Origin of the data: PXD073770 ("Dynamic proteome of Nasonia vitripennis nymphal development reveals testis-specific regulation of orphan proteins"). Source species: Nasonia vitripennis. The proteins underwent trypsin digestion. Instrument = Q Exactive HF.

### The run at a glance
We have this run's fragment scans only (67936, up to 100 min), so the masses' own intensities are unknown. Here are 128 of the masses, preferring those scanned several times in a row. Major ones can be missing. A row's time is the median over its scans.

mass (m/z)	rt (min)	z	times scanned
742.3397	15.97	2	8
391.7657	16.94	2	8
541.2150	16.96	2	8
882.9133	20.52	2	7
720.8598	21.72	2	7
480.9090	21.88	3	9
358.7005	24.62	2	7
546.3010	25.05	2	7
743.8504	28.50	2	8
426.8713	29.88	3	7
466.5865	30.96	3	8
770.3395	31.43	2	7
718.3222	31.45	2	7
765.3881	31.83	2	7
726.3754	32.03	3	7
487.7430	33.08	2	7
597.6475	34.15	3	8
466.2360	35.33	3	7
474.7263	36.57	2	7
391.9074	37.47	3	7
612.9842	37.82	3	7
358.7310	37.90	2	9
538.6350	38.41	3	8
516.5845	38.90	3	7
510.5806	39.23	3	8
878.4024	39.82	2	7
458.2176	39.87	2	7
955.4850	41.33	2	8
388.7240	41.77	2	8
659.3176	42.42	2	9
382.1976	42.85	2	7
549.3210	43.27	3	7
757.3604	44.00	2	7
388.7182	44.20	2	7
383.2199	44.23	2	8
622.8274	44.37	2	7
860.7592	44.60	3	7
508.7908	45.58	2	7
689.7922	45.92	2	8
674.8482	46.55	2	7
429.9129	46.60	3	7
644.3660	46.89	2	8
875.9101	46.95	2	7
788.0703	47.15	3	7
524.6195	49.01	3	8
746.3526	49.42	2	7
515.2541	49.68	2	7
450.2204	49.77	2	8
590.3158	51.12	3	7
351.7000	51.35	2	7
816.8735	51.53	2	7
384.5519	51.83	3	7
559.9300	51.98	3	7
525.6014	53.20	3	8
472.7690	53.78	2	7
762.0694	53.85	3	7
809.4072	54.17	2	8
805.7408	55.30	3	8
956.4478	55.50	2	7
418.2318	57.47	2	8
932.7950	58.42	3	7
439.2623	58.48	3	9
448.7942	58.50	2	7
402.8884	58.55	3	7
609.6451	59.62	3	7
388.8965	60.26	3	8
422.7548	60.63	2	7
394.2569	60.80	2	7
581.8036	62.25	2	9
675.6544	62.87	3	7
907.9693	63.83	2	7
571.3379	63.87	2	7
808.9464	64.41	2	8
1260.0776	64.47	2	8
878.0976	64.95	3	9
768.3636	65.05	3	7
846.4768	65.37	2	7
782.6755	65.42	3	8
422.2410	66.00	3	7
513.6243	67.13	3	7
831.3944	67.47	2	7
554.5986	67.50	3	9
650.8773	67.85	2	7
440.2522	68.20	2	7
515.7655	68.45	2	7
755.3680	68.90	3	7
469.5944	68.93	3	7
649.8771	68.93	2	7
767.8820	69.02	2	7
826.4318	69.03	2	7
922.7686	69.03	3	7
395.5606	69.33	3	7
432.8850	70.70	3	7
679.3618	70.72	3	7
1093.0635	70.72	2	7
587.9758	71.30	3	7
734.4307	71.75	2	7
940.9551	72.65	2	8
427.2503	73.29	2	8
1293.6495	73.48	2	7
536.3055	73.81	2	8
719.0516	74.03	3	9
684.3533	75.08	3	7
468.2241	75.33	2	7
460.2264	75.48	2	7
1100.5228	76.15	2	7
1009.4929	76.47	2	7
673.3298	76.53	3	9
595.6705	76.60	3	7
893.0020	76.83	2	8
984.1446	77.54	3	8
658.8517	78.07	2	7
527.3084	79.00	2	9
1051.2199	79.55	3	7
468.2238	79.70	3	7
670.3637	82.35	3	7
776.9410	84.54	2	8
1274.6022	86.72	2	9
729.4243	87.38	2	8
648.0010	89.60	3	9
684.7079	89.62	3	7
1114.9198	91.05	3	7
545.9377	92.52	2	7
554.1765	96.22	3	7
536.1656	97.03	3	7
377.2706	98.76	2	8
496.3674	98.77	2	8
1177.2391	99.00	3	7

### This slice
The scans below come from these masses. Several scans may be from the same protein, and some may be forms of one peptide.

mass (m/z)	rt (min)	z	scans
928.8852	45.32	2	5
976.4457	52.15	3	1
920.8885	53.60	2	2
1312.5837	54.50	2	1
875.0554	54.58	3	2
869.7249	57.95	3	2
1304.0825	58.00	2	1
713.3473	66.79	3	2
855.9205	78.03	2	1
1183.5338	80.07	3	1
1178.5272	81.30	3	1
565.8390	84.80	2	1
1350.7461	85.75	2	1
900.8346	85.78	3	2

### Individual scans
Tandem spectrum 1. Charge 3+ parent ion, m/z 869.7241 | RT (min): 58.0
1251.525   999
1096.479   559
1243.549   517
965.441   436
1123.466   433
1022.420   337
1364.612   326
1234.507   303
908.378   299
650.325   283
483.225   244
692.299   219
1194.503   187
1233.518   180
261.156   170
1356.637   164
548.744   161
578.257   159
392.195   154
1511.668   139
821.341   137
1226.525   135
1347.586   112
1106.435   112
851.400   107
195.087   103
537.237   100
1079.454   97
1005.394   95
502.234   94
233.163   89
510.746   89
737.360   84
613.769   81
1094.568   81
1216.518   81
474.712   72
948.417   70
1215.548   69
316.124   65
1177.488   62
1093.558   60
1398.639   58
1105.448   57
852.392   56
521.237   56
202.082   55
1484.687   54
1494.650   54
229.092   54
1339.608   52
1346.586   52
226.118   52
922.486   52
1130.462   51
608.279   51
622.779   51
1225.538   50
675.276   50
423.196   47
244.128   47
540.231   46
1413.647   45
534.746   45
Matches:
  GHLDNISNNMFIGATNSENGEMNK: 0.99
Source protein: Aconitate hydratase, mitochondrial (A0A7M7IW42)
Explained peaks:
195.09  b2
202.08  internal SN
229.09  internal NN
244.13  y2-NH3
261.16  y2
316.12  internal SNN
392.20  y3
423.20  b4
474.71  b9-NH3^2
483.23  b9^2
521.24  y4
537.24  b5
540.23  b10-NH3^2
548.74  b10^2
578.26  y5
613.77  b11-NH3^2
650.33  b6
675.28  y6-NH3
692.30  y6
737.36  b7
821.34  y7
851.40  b8
908.38  y8
948.42  b9-NH3
965.44  b9
1005.39  y9-NH3
1022.42  y9
1079.45  b10-NH3
1096.48  b10
1105.45  y10-H2O
1106.44  y10-NH3
1123.47  y10
1177.49  y11-NH3
1194.50  y11
1215.55  a11
1225.54  b11-H2O
1226.53  b11-NH3
1233.52  y12-H2O
1234.51  y12-NH3
1243.55  b11
1251.53  y12
1339.61  b12-NH3
1346.59  y13-H2O
1347.59  y13-NH3
1356.64  b12
1364.61  y13
1413.65  b13
1484.69  b14
1494.65  y14-NH3
1511.67  y14

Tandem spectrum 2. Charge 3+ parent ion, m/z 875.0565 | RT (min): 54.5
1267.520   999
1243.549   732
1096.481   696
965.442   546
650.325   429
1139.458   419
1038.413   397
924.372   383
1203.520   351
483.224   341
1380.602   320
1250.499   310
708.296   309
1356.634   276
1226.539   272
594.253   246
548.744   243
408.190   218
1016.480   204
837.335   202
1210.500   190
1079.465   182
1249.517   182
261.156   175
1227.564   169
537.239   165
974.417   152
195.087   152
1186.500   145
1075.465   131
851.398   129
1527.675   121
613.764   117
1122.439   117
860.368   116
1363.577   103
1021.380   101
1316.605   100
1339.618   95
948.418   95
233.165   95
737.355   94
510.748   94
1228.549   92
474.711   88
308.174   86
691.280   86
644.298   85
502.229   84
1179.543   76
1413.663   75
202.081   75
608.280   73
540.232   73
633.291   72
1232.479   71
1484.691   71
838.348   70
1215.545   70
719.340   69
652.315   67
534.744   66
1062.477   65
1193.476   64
Relative to scan 1, the neutral mass is about 16.00 Da heavier. The peaks in common include that scan's b9^2, b10, b10^2, b11, b12, b13, b14 and y2. Moved by the same mass: scan 1's y3 to 408.19, y5 to 594.25, y6 to 708.30, y7 to 837.34, y8 to 924.37.
Matches:
  GHLDNISNNMFIGATNSENGEM[Oxidation]NK: 0.99
Source protein: Aconitate hydratase, mitochondrial (A0A7M7IW42)
Explained peaks:
195.09  b2
202.08  internal SN
261.16  y2
308.17  b3
408.19  y3
474.71  b9-NH3^2
483.22  b9^2
537.24  b5
540.23  b10-NH3^2
548.74  b10^2
594.25  y5
613.76  b11-NH3^2
644.30  y6-CH4SO
650.33  b6
708.30  y6
719.34  b7-H2O
737.36  b7
837.34  y7
851.40  b8
860.37  y8-CH4SO
924.37  y8
948.42  b9-NH3
965.44  b9
974.42  y9-CH4SO
1021.38  y9-NH3
1038.41  y9
1075.47  y10-CH4SO
1096.48  b10
1122.44  y10-NH3
1139.46  y10
1193.48  y11-NH3
1203.52  y12-CH4SO
1210.50  y11
1243.55  b11
1249.52  y12-H2O
1250.50  y12-NH3
1267.52  y12
1316.61  y13-CH4SO
1339.62  b12-NH3
1356.63  b12
1363.58  y13-NH3
1380.60  y13
1413.66  b13
1484.69  b14
1527.68  y14

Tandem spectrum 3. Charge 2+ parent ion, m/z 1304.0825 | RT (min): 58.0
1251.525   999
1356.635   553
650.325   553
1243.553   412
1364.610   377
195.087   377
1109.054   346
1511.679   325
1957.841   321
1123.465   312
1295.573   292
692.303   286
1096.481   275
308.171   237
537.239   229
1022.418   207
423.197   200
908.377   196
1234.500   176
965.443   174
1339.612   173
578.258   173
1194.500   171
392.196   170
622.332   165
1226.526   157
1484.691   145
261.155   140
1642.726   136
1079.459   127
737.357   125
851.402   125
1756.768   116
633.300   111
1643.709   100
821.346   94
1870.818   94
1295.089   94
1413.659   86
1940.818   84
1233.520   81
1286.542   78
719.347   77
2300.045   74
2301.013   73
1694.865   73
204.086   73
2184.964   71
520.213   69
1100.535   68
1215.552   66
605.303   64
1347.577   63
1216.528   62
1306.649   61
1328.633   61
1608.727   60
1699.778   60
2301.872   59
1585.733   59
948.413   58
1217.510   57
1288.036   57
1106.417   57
Same neutral mass as scan 1, at another charge and at about the same time. The peaks in common include that scan's y7, y8, y9, y10, y11, y12, y13 and y14.
Matches:
  GHLDNISNNMFIGATNSENGEMNK: 0.99
Source protein: Aconitate hydratase, mitochondrial (A0A7M7IW42)
Explained peaks:
195.09  b2
261.16  y2
308.17  b3
392.20  y3
423.20  b4
520.21  b5-NH3
537.24  b5
578.26  y5
622.33  a6
633.30  b6-NH3
650.33  b6
692.30  y6
719.35  b7-H2O
737.36  b7
821.35  y7
851.40  b8
908.38  y8
948.41  b9-NH3
965.44  b9
1022.42  y9
1079.46  b10-NH3
1096.48  b10
1123.47  y10
1194.50  y11
1215.55  a11
1226.53  b11-NH3
1233.52  y12-H2O
1234.50  y12-NH3
1243.55  b11
1251.53  y12
1295.57  precursor-NH3^2
1328.63  a12
1339.61  b12-NH3
1347.58  y13-NH3
1356.64  b12
1364.61  y13
1413.66  b13
1484.69  b14
1511.68  y14
1585.73  b15
1642.73  y15
1699.78  b16
1756.77  y16
1870.82  y17
1940.82  y18-NH3
1957.84  y18
2184.96  y20

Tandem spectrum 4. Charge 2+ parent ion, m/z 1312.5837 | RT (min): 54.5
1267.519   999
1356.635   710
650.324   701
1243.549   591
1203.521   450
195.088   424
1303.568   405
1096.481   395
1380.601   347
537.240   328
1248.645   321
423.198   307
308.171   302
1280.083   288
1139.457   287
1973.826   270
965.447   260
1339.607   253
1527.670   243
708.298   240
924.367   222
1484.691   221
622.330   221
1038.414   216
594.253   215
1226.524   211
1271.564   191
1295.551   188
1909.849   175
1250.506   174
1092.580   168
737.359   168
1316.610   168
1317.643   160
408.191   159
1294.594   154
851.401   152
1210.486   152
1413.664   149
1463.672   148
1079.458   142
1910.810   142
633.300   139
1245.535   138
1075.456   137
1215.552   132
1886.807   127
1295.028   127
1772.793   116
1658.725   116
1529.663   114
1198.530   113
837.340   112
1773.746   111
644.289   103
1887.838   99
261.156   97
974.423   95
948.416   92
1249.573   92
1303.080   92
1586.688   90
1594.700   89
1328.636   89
Matches:
  GHLDNISNNMFIGATNSENGEM[Oxidation]NK at M+1: 0.99
Source protein: Aconitate hydratase, mitochondrial (A0A7M7IW42)
Explained peaks:
195.09  b2
261.16  y2
308.17  b3
408.19  y3
423.20  b4
537.24  b5
594.25  y5
622.33  a6
633.30  b6-NH3
650.32  b6
708.30  y6
737.36  b7
837.34  y7
851.40  b8
924.37  y8
948.42  b9-NH3
965.45  b9
1038.41  y9
1075.46  y10-CH4SO
1079.46  b10-NH3
1096.48  b10
1139.46  y10
1203.52  y12-CH4SO
1215.55  a11
1226.52  b11-NH3
1243.55  b11
1267.52  y12
1280.08  precursor-CH4SO^2
1303.08  precursor-H2O^2
1303.57  precursor-NH3^2
1316.61  y13-CH4SO
1328.64  a12
1339.61  b12-NH3
1356.64  b12
1380.60  y13
1413.66  b13
1463.67  y14-CH4SO
1484.69  b14
1527.67  y14
1658.73  y15
1886.81  y17
1973.83  y18

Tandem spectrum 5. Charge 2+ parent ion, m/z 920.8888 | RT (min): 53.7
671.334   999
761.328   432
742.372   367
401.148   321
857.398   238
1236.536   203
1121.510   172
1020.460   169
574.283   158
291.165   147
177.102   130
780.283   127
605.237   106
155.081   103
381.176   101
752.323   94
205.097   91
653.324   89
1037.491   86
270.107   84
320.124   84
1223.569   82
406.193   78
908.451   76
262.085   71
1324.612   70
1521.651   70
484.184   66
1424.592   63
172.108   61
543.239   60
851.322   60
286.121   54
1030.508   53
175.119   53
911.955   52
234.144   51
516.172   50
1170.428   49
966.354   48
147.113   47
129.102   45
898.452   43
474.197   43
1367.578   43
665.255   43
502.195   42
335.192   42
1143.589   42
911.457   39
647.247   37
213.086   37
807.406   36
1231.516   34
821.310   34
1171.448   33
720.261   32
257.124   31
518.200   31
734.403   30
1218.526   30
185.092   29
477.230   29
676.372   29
Matches:
  GFDPGMDTYDAPPADGSK: 0.99
Source protein: Aconitate hydratase, mitochondrial (A0A7M7IW42)
Explained peaks:
129.10  y1-H2O
147.11  y1
155.08  internal PG
177.10  a2
185.09  internal DP-CO
205.10  b2
213.09  internal DP
234.14  y2
270.11  internal DPG
286.12  internal PGM
291.17  y3
320.12  b3
381.18  internal DAPP
401.15  internal DPGM
406.19  y4
474.20  b5
477.23  y5
502.20  internal PGMDT
574.28  y6
605.24  b6
653.32  y7-H2O
665.26  internal PGMDTY
671.33  y7
720.26  b7
742.37  y8
752.32  y15-H2O^2
761.33  y15^2
821.31  b8
857.40  y9
1020.46  y10
1121.51  y11
1170.43  b11
1218.53  y12-H2O
1236.54  y12
1367.58  y13
1424.59  y14
1521.65  y15

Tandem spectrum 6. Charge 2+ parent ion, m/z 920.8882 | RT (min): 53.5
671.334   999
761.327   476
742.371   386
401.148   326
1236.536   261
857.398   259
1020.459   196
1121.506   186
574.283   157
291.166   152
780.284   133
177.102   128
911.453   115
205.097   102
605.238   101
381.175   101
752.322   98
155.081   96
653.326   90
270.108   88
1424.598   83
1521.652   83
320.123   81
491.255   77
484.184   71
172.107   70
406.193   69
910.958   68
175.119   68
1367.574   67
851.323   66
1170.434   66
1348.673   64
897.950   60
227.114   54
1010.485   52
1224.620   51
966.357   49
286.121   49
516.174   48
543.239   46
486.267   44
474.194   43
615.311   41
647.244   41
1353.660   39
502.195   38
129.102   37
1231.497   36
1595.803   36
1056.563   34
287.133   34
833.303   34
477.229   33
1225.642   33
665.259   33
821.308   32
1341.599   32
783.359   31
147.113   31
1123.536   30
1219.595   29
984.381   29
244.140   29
Same precursor as scan 5 and at about the same time. The peaks in common include scan 5's y9, y10, y11, y12, y13, y14, y15 and y15^2.
Matches:
  GFDPGMDTYDAPPADGSK: 0.99
Source protein: Aconitate hydratase, mitochondrial (A0A7M7IW42)
Explained peaks:
129.10  y1-H2O
147.11  y1
155.08  internal PG
177.10  a2
205.10  b2
270.11  internal DPG
286.12  internal PGM
291.17  y3
320.12  b3
381.18  internal DAPP
401.15  internal DPGM
406.19  y4
474.19  b5
477.23  y5
502.20  internal PGMDT
574.28  y6
605.24  b6
653.33  y7-H2O
665.26  internal PGMDTY
671.33  y7
742.37  y8
752.32  y15-H2O^2
761.33  y15^2
821.31  b8
857.40  y9
966.36  b9-H2O
984.38  b9
1020.46  y10
1121.51  y11
1170.43  b11
1236.54  y12
1367.57  y13
1424.60  y14
1521.65  y15
Likely interfering peptide: SRLEETINLYETSQR (2+, m/z 919.96): y1 175.12, b2 244.14, b4 486.27, y4 491.26, b5 615.31, y6 783.36, y8 1010.49, b9 1056.56, y10 1224.62, b11 1348.67, y11 1353.66

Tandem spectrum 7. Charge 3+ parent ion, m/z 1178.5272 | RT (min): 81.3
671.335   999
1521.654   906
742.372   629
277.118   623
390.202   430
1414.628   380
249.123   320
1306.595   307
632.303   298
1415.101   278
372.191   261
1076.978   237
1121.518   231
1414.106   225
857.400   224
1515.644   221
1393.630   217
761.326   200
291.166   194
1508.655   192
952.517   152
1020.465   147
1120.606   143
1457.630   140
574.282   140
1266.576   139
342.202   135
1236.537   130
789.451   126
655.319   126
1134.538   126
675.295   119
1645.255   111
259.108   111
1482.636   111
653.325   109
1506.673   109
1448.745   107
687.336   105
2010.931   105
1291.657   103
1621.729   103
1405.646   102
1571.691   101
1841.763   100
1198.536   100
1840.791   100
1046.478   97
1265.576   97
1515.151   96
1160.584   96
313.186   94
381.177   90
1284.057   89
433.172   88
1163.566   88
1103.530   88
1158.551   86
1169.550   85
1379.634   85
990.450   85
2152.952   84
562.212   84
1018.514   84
Matches:
  EFLLDSPYGDELPSKGFDPGMDTYDAPPADGSK at M+2: 0.99
Source protein: Aconitate hydratase, mitochondrial (A0A7M7IW42)
Explained peaks:
249.12  a2
259.11  b2-H2O
277.12  b2
291.17  y3
313.19  internal PSK
342.20  internal LLD
372.19  b3-H2O
381.18  internal DAPP
390.20  b3
433.17  internal PYGD
562.21  internal PYGDE
574.28  y6
632.30  internal PSKGFD
653.33  y7-H2O
671.34  y7
675.30  internal PYGDEL
687.34  b6-H2O
742.37  y8
761.33  y15^2
857.40  y9
1020.47  y10
1076.98  y21^2
1121.52  y11
1236.54  y12
1284.06  y25^2
1379.63  b12
1457.63  y28^2
1515.15  y29^2
1515.64  y29^2 M+1
1521.65  y15
1571.69  y30^2
2010.93  b18
2152.95  y21

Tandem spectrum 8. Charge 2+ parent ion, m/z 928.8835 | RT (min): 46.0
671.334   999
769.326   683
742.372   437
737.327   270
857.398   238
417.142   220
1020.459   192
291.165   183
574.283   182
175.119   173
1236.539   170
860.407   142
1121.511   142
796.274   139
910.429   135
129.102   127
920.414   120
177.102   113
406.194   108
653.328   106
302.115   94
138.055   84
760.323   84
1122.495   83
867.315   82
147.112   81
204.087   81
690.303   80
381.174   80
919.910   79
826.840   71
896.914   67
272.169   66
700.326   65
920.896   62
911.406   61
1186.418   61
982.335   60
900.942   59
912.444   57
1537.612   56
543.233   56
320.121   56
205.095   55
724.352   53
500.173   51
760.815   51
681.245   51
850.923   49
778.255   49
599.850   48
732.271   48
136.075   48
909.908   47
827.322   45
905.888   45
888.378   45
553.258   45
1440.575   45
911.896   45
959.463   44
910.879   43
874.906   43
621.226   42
Compared with scan 5, this peptide measures about 15.99 Da heavier. Shared peaks include scan 5's y4, y6, y7, y8, y9, y10, y11 and y12. Shifted by that mass, divided by the ion's charge: scan 5's b6 to 621.23, b11 to 1186.42, y14 to 1440.58, y15^2 to 769.33.
Matches:
  GFDPGM[Oxidation]DTYDAPPADGSK: 0.99
Source protein: Aconitate hydratase, mitochondrial (A0A7M7IW42)
Explained peaks:
129.10  y1-H2O
136.08  Y immonium
147.11  y1
177.10  a2
205.10  b2
291.17  y3
302.12  b3-H2O
320.12  b3
381.17  internal DAPP
406.19  y4
417.14  internal DPGM[Oxidation]
574.28  y6
621.23  b6
653.33  y7-H2O
671.33  y7
724.35  y8-H2O
737.33  y15-CH4SO^2
742.37  y8
760.32  y15-H2O^2
760.82  y15-NH3^2
769.33  y15^2
826.84  y16^2
857.40  y9
1020.46  y10
1121.51  y11
1186.42  b11
1236.54  y12
1440.58  y14

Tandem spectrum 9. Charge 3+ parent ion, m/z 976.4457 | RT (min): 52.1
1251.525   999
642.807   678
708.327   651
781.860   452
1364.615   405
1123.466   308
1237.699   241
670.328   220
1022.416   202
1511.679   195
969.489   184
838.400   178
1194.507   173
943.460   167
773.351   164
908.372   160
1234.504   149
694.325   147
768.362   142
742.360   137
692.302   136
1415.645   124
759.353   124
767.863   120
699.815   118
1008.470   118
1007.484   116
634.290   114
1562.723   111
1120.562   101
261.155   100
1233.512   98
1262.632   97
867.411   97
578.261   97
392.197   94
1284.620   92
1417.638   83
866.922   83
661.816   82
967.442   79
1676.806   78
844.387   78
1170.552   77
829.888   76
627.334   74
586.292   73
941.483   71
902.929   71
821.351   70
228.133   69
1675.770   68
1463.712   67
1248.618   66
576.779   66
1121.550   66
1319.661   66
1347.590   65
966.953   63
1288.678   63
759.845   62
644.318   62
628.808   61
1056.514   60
Matches:
  YRGHLDNISNNMFIGATNSENGEMNK at M+1: 0.99
Source protein: Aconitate hydratase, mitochondrial (A0A7M7IW42)
Explained peaks:
228.13  internal NI
261.16  y2
392.20  y3
576.78  b10-H2O^2
578.26  y5
627.33  b5
634.29  b11-NH3^2
642.81  b11^2
692.30  y6
699.82  b12-NH3^2
708.33  b12^2
742.36  b6
773.35  b13-NH3^2
781.86  b13^2
821.35  y7
829.89  b14-NH3^2
838.40  b14^2
866.92  b15^2
908.37  y8
969.49  b8
1022.42  y9
1056.51  b9
1123.47  y10
1170.55  b10
1194.51  y11
1233.51  y12-H2O
1234.50  y12-NH3
1251.53  y12
1284.62  b11
1347.59  y13-NH3
1364.62  y13
1415.65  b12
1511.68  y14
1562.72  b13
1675.77  b14

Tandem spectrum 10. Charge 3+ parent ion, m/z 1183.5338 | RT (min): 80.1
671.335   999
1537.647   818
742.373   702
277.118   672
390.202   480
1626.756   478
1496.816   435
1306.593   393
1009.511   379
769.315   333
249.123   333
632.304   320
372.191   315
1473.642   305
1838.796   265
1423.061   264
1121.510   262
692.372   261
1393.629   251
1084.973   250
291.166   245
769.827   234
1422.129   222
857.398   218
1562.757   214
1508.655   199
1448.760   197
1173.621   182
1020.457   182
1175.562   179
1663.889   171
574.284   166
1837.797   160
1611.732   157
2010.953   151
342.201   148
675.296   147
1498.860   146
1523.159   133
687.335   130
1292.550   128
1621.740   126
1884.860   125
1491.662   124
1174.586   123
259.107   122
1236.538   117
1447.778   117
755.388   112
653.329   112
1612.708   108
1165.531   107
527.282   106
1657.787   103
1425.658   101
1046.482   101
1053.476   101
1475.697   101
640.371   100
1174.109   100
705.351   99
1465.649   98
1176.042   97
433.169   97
Matches:
  EFLLDSPYGDELPSKGFDPGM[Oxidation]DTYDAPPADGSK at M+1: 0.75
  EFLLDSPYGDELPSKGFDP[Oxidation]GMDTYDAPPADGSK at M+1: 0.10
Same sequence; the site is what is uncertain.
Source protein: Aconitate hydratase, mitochondrial (A0A7M7IW42)
Explained peaks under the best match:
249.12  a2
259.11  b2-H2O
277.12  b2
291.17  y3
342.20  internal LLD
372.19  b3-H2O
390.20  b3
433.17  internal PYGD
574.28  y6
632.30  internal PSKGFD
653.33  y7-H2O
671.34  y7
675.30  internal PYGDEL
687.34  b6-H2O
705.35  b6
742.37  y8
857.40  y9
1020.46  y10
1084.97  y21^2
1121.51  y11
1236.54  y12
1422.13  y27^2
1465.65  y28^2
1473.64  y15-CH4SO
1523.16  y29^2
1537.65  y15
2010.95  b18

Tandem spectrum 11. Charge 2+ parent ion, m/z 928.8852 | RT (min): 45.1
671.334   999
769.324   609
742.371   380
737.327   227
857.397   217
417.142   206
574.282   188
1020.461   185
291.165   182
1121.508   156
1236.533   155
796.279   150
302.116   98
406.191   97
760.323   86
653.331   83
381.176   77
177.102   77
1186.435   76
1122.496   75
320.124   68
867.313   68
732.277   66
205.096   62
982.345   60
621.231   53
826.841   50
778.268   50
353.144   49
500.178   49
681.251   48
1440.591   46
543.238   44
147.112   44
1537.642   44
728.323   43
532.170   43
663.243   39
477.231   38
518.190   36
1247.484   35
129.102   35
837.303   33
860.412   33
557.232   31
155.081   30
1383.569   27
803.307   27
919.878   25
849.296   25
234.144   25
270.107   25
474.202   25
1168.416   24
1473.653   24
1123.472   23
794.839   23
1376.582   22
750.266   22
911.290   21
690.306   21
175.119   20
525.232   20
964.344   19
Same precursor as scan 8. Shared peaks include scan 8's y8, y9, y10, y11, y12, y14, y15^2 and y16^2.
Matches:
  GFDPGM[Oxidation]DTYDAPPADGSK: 0.99
Source protein: Aconitate hydratase, mitochondrial (A0A7M7IW42)
Explained peaks:
129.10  y1-H2O
147.11  y1
155.08  internal PG
177.10  a2
205.10  b2
234.14  y2
270.11  internal DPG
291.17  y3
302.12  b3-H2O
320.12  b3
381.18  internal DAPP
406.19  y4
417.14  internal DPGM[Oxidation]
474.20  b5
477.23  y5
518.19  internal PGM[Oxidation]DT
525.23  internal PPADGS
557.23  b6-CH4SO
574.28  y6
621.23  b6
671.33  y7
681.25  internal PGM[Oxidation]DTY
737.33  y15-CH4SO^2
742.37  y8
760.32  y15-H2O^2
769.32  y15^2
794.84  y16-CH4SO^2
826.84  y16^2
837.30  b8
857.40  y9
919.88  precursor-H2O^2
1020.46  y10
1121.51  y11
1168.42  b11-H2O
1186.44  b11
1236.53  y12
1383.57  y13
1440.59  y14
1473.65  y15-CH4SO
1537.64  y15

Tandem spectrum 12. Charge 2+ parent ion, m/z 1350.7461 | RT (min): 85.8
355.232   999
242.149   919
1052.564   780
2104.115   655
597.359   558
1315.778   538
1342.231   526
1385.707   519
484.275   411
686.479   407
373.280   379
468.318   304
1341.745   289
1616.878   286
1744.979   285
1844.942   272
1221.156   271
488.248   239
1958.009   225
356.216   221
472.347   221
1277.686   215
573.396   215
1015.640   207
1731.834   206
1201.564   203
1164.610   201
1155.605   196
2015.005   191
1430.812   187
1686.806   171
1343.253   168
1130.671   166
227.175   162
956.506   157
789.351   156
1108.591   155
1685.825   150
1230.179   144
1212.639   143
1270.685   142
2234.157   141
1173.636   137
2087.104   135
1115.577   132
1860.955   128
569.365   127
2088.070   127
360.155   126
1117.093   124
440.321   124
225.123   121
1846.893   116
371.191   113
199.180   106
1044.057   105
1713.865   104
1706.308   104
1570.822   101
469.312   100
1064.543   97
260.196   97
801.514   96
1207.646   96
Matches:
  LQLLEPFDKWDGKDLTDLTVLIK: 0.99
Source protein: Aconitate hydratase, mitochondrial (A0A7M7IW42)
Explained peaks:
199.18  internal LL-CO
225.12  b2-NH3
227.18  internal LL
242.15  b2
260.20  y2
355.23  b3
356.22  internal LLE
360.16  internal PFD
373.28  y3
440.32  a4
468.32  b4
472.35  y4
484.28  internal QLLE
488.25  internal PFDK
569.37  a5
573.40  y5
597.36  b5
686.48  y6
789.35  internal PFDKWD
801.51  y7
956.51  b8
1015.64  y9
1044.06  y18-NH3^2
1052.56  y18^2
1064.54  b18^2
1108.59  y19-NH3^2
1117.09  y19^2
1130.67  y10
1155.61  b20-H2O^2
1164.61  b20^2
1173.64  y20^2
1212.64  b21-NH3^2
1221.16  b21^2
1230.18  y21^2
1270.69  b10
1277.69  b22^2
1315.78  y12
1341.75  precursor-H2O^2
1342.23  precursor-NH3^2
1385.71  b11
1430.81  y13
1570.82  b13
1616.88  y14
1685.83  b14
1744.98  y15
2015.01  b17
2087.10  y18-NH3
2104.12  y18

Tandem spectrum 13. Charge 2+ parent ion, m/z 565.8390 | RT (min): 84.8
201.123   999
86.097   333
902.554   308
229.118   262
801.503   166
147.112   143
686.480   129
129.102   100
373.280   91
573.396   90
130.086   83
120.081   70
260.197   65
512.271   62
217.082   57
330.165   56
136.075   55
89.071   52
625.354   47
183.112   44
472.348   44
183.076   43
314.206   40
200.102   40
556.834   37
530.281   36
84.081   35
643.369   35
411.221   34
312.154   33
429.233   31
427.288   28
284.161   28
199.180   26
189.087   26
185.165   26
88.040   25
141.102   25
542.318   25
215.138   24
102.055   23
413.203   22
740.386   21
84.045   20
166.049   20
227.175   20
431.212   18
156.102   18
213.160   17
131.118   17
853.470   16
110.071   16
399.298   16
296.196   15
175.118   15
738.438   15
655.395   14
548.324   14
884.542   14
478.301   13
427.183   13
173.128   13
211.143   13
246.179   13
Compared with scan 12, this peptide measures about 1569.81 Da lighter. Recurring here: that scan's y2, y3, y4, y5, y6 and y7.
Matches:
  DLTDLTVLIK: 0.99
Source protein: Aconitate hydratase, mitochondrial (A0A7M7IW42)
Explained peaks:
84.08  K-NH3 immonium
86.10  L/I immonium
88.04  a1
129.10  y1-H2O
130.09  y1-NH3
147.11  y1
185.17  internal VL-CO
189.09  internal TD-CO
199.18  internal LI-CO
201.12  a2
213.16  internal VL
215.14  internal LT
217.08  internal TD
227.18  internal LI
229.12  b2
260.20  y2
296.20  internal LTV-H2O
312.15  b3-H2O
314.21  internal LTV
330.17  b3
373.28  y3
427.18  b4-H2O
427.29  internal LTVL
429.23  internal DLTV
431.21  internal TDLT
472.35  y4
556.83  precursor-H2O^2
573.40  y5
686.48  y6
740.39  b7-H2O
801.50  y7
853.47  b8-H2O
884.54  y8-H2O
902.55  y8

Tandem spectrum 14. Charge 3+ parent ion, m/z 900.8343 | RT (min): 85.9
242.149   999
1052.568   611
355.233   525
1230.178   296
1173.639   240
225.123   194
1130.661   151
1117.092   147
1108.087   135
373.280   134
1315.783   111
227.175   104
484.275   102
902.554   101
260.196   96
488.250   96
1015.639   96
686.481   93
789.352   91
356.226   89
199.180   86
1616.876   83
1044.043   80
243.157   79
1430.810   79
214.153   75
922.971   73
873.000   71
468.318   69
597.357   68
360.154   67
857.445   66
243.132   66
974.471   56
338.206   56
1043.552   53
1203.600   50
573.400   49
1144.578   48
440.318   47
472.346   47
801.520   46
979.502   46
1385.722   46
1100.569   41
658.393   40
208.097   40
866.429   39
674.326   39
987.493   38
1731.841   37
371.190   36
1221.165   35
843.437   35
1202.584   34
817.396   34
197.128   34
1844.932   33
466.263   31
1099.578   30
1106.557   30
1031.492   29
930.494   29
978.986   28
The same neutral mass as scan 12, in a different charge state and at about the same time. Recurring here: that scan's y10, y12, y13, y14, y18^2, y19^2, y20^2 and y21^2.
Matches:
  LQLLEPFDKWDGKDLTDLTVLIK: 0.99
Source protein: Aconitate hydratase, mitochondrial (A0A7M7IW42)
Explained peaks:
199.18  internal LL-CO
214.15  a2
225.12  b2-NH3
227.18  internal LL
242.15  b2
243.13  internal LE
260.20  y2
338.21  b3-NH3
355.23  b3
360.15  internal PFD
373.28  y3
468.32  b4
472.35  y4
484.28  internal QLLE
488.25  internal PFDK
573.40  y5
597.36  b5
658.39  y12^2
674.33  internal PFDKW
686.48  y6
789.35  internal PFDKWD
801.52  y7
843.44  b14^2
873.00  y15^2
902.55  y8
930.49  y16^2
1015.64  y9
1043.55  y18-H2O^2
1044.04  y18-NH3^2
1052.57  y18^2
1106.56  b19-NH3^2
1108.09  y19-H2O^2
1117.09  y19^2
1130.66  y10
1173.64  y20^2
1221.17  b21^2
1230.18  y21^2
1315.78  y12
1385.72  b11
1430.81  y13
1616.88  y14

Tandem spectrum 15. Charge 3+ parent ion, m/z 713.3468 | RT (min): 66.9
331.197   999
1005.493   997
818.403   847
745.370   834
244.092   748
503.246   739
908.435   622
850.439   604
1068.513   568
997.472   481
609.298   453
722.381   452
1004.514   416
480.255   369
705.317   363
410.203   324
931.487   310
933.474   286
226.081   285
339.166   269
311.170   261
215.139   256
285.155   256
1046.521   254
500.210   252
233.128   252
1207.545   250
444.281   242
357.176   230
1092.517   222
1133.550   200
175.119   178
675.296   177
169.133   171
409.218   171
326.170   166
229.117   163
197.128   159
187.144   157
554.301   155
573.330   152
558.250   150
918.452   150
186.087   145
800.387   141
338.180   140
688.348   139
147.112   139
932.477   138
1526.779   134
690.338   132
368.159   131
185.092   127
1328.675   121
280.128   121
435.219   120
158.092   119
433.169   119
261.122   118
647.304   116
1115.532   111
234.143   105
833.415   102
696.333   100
Matches:
  GADGKEFLLDSPYGDELPSK: 0.99
Source protein: Aconitate hydratase, mitochondrial (A0A7M7IW42)
Explained peaks:
147.11  y1
185.09  internal SP
226.08  b3-H2O
229.12  internal LD
233.13  internal PY-CO
234.14  y2
244.09  b3
261.12  internal PY
331.20  y3
433.17  internal PYGD
444.28  y4
503.25  y9^2
558.25  b6
573.33  y5
675.30  internal PYGDEL
688.35  y6
705.32  b7
745.37  y7
800.39  b8-H2O
818.40  b8
908.44  y8
931.49  b9
1005.49  y9
1046.52  b10
1092.52  y10
1115.53  b11-H2O
1133.55  b11
1207.55  y11

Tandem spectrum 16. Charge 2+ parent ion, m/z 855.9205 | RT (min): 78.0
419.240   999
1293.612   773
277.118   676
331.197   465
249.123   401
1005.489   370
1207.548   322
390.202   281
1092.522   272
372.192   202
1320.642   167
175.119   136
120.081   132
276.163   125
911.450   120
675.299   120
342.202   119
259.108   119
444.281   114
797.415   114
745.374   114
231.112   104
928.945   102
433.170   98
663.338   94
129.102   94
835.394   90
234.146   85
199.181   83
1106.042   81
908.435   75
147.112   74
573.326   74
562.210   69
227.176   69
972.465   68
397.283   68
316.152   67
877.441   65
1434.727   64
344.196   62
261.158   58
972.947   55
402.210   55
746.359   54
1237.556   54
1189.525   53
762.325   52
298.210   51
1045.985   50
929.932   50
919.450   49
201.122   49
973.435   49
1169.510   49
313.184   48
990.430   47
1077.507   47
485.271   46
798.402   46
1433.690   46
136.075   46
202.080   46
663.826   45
Matches:
  EFLLDSPYGDELPSK at M+1: 0.99
Source protein: Aconitate hydratase, mitochondrial (A0A7M7IW42)
Explained peaks:
120.08  F immonium
129.10  y1-H2O
136.08  Y immonium
147.11  y1
199.18  internal LL-CO
227.18  internal LL
234.15  y2
249.12  a2
259.11  b2-H2O
261.16  internal FL
277.12  b2
313.18  y3-H2O
316.15  internal LDS
331.20  y3
342.20  internal LLD
372.19  b3-H2O
390.20  b3
433.17  internal PYGD
444.28  y4
485.27  b4-H2O
573.33  y5
675.30  internal PYGDEL
745.37  y7
908.44  y8
1005.49  y9
1092.52  y10
1207.55  y11
1320.64  y12

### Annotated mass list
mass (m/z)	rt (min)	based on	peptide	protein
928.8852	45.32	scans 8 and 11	GFDPGM[Oxidation]DTYDAPPADGSK	Aconitate hydratase, mitochondrial (A0A7M7IW42)
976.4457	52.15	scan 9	YRGHLDNISNNMFIGATNSENGEMNK at M+1	Aconitate hydratase, mitochondrial (A0A7M7IW42)
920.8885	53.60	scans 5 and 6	GFDPGMDTYDAPPADGSK	Aconitate hydratase, mitochondrial (A0A7M7IW42)
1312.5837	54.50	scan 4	GHLDNISNNMFIGATNSENGEM[Oxidation]NK at M+1	Aconitate hydratase, mitochondrial (A0A7M7IW42)
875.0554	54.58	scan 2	GHLDNISNNMFIGATNSENGEM[Oxidation]NK	Aconitate hydratase, mitochondrial (A0A7M7IW42)
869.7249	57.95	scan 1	GHLDNISNNMFIGATNSENGEMNK	Aconitate hydratase, mitochondrial (A0A7M7IW42)
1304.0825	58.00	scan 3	GHLDNISNNMFIGATNSENGEMNK	Aconitate hydratase, mitochondrial (A0A7M7IW42)
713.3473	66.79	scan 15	GADGKEFLLDSPYGDELPSK	Aconitate hydratase, mitochondrial (A0A7M7IW42)
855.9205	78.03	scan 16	EFLLDSPYGDELPSK at M+1	Aconitate hydratase, mitochondrial (A0A7M7IW42)
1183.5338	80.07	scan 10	EFLLDSPYGDELPSKGFDPGM[Oxidation]DTYDAPPADGSK at M+1 (site uncertain)	Aconitate hydratase, mitochondrial (A0A7M7IW42)
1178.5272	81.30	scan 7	EFLLDSPYGDELPSKGFDPGMDTYDAPPADGSK at M+2	Aconitate hydratase, mitochondrial (A0A7M7IW42)
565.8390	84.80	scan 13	DLTDLTVLIK	Aconitate hydratase, mitochondrial (A0A7M7IW42)
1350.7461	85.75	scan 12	LQLLEPFDKWDGKDLTDLTVLIK	Aconitate hydratase, mitochondrial (A0A7M7IW42)
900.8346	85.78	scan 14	LQLLEPFDKWDGKDLTDLTVLIK	Aconitate hydratase, mitochondrial (A0A7M7IW42)

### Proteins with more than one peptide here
- Scans 1, 2, 3, 4, 5, 6, 7, 8, 9, 10, 11, 12, 13, 14, 15 and 16: 8 peptides of Aconitate hydratase, mitochondrial (A0A7M7IW42). These scans cover residues 522-559, 571-593 and 612-637 of its 788 residues.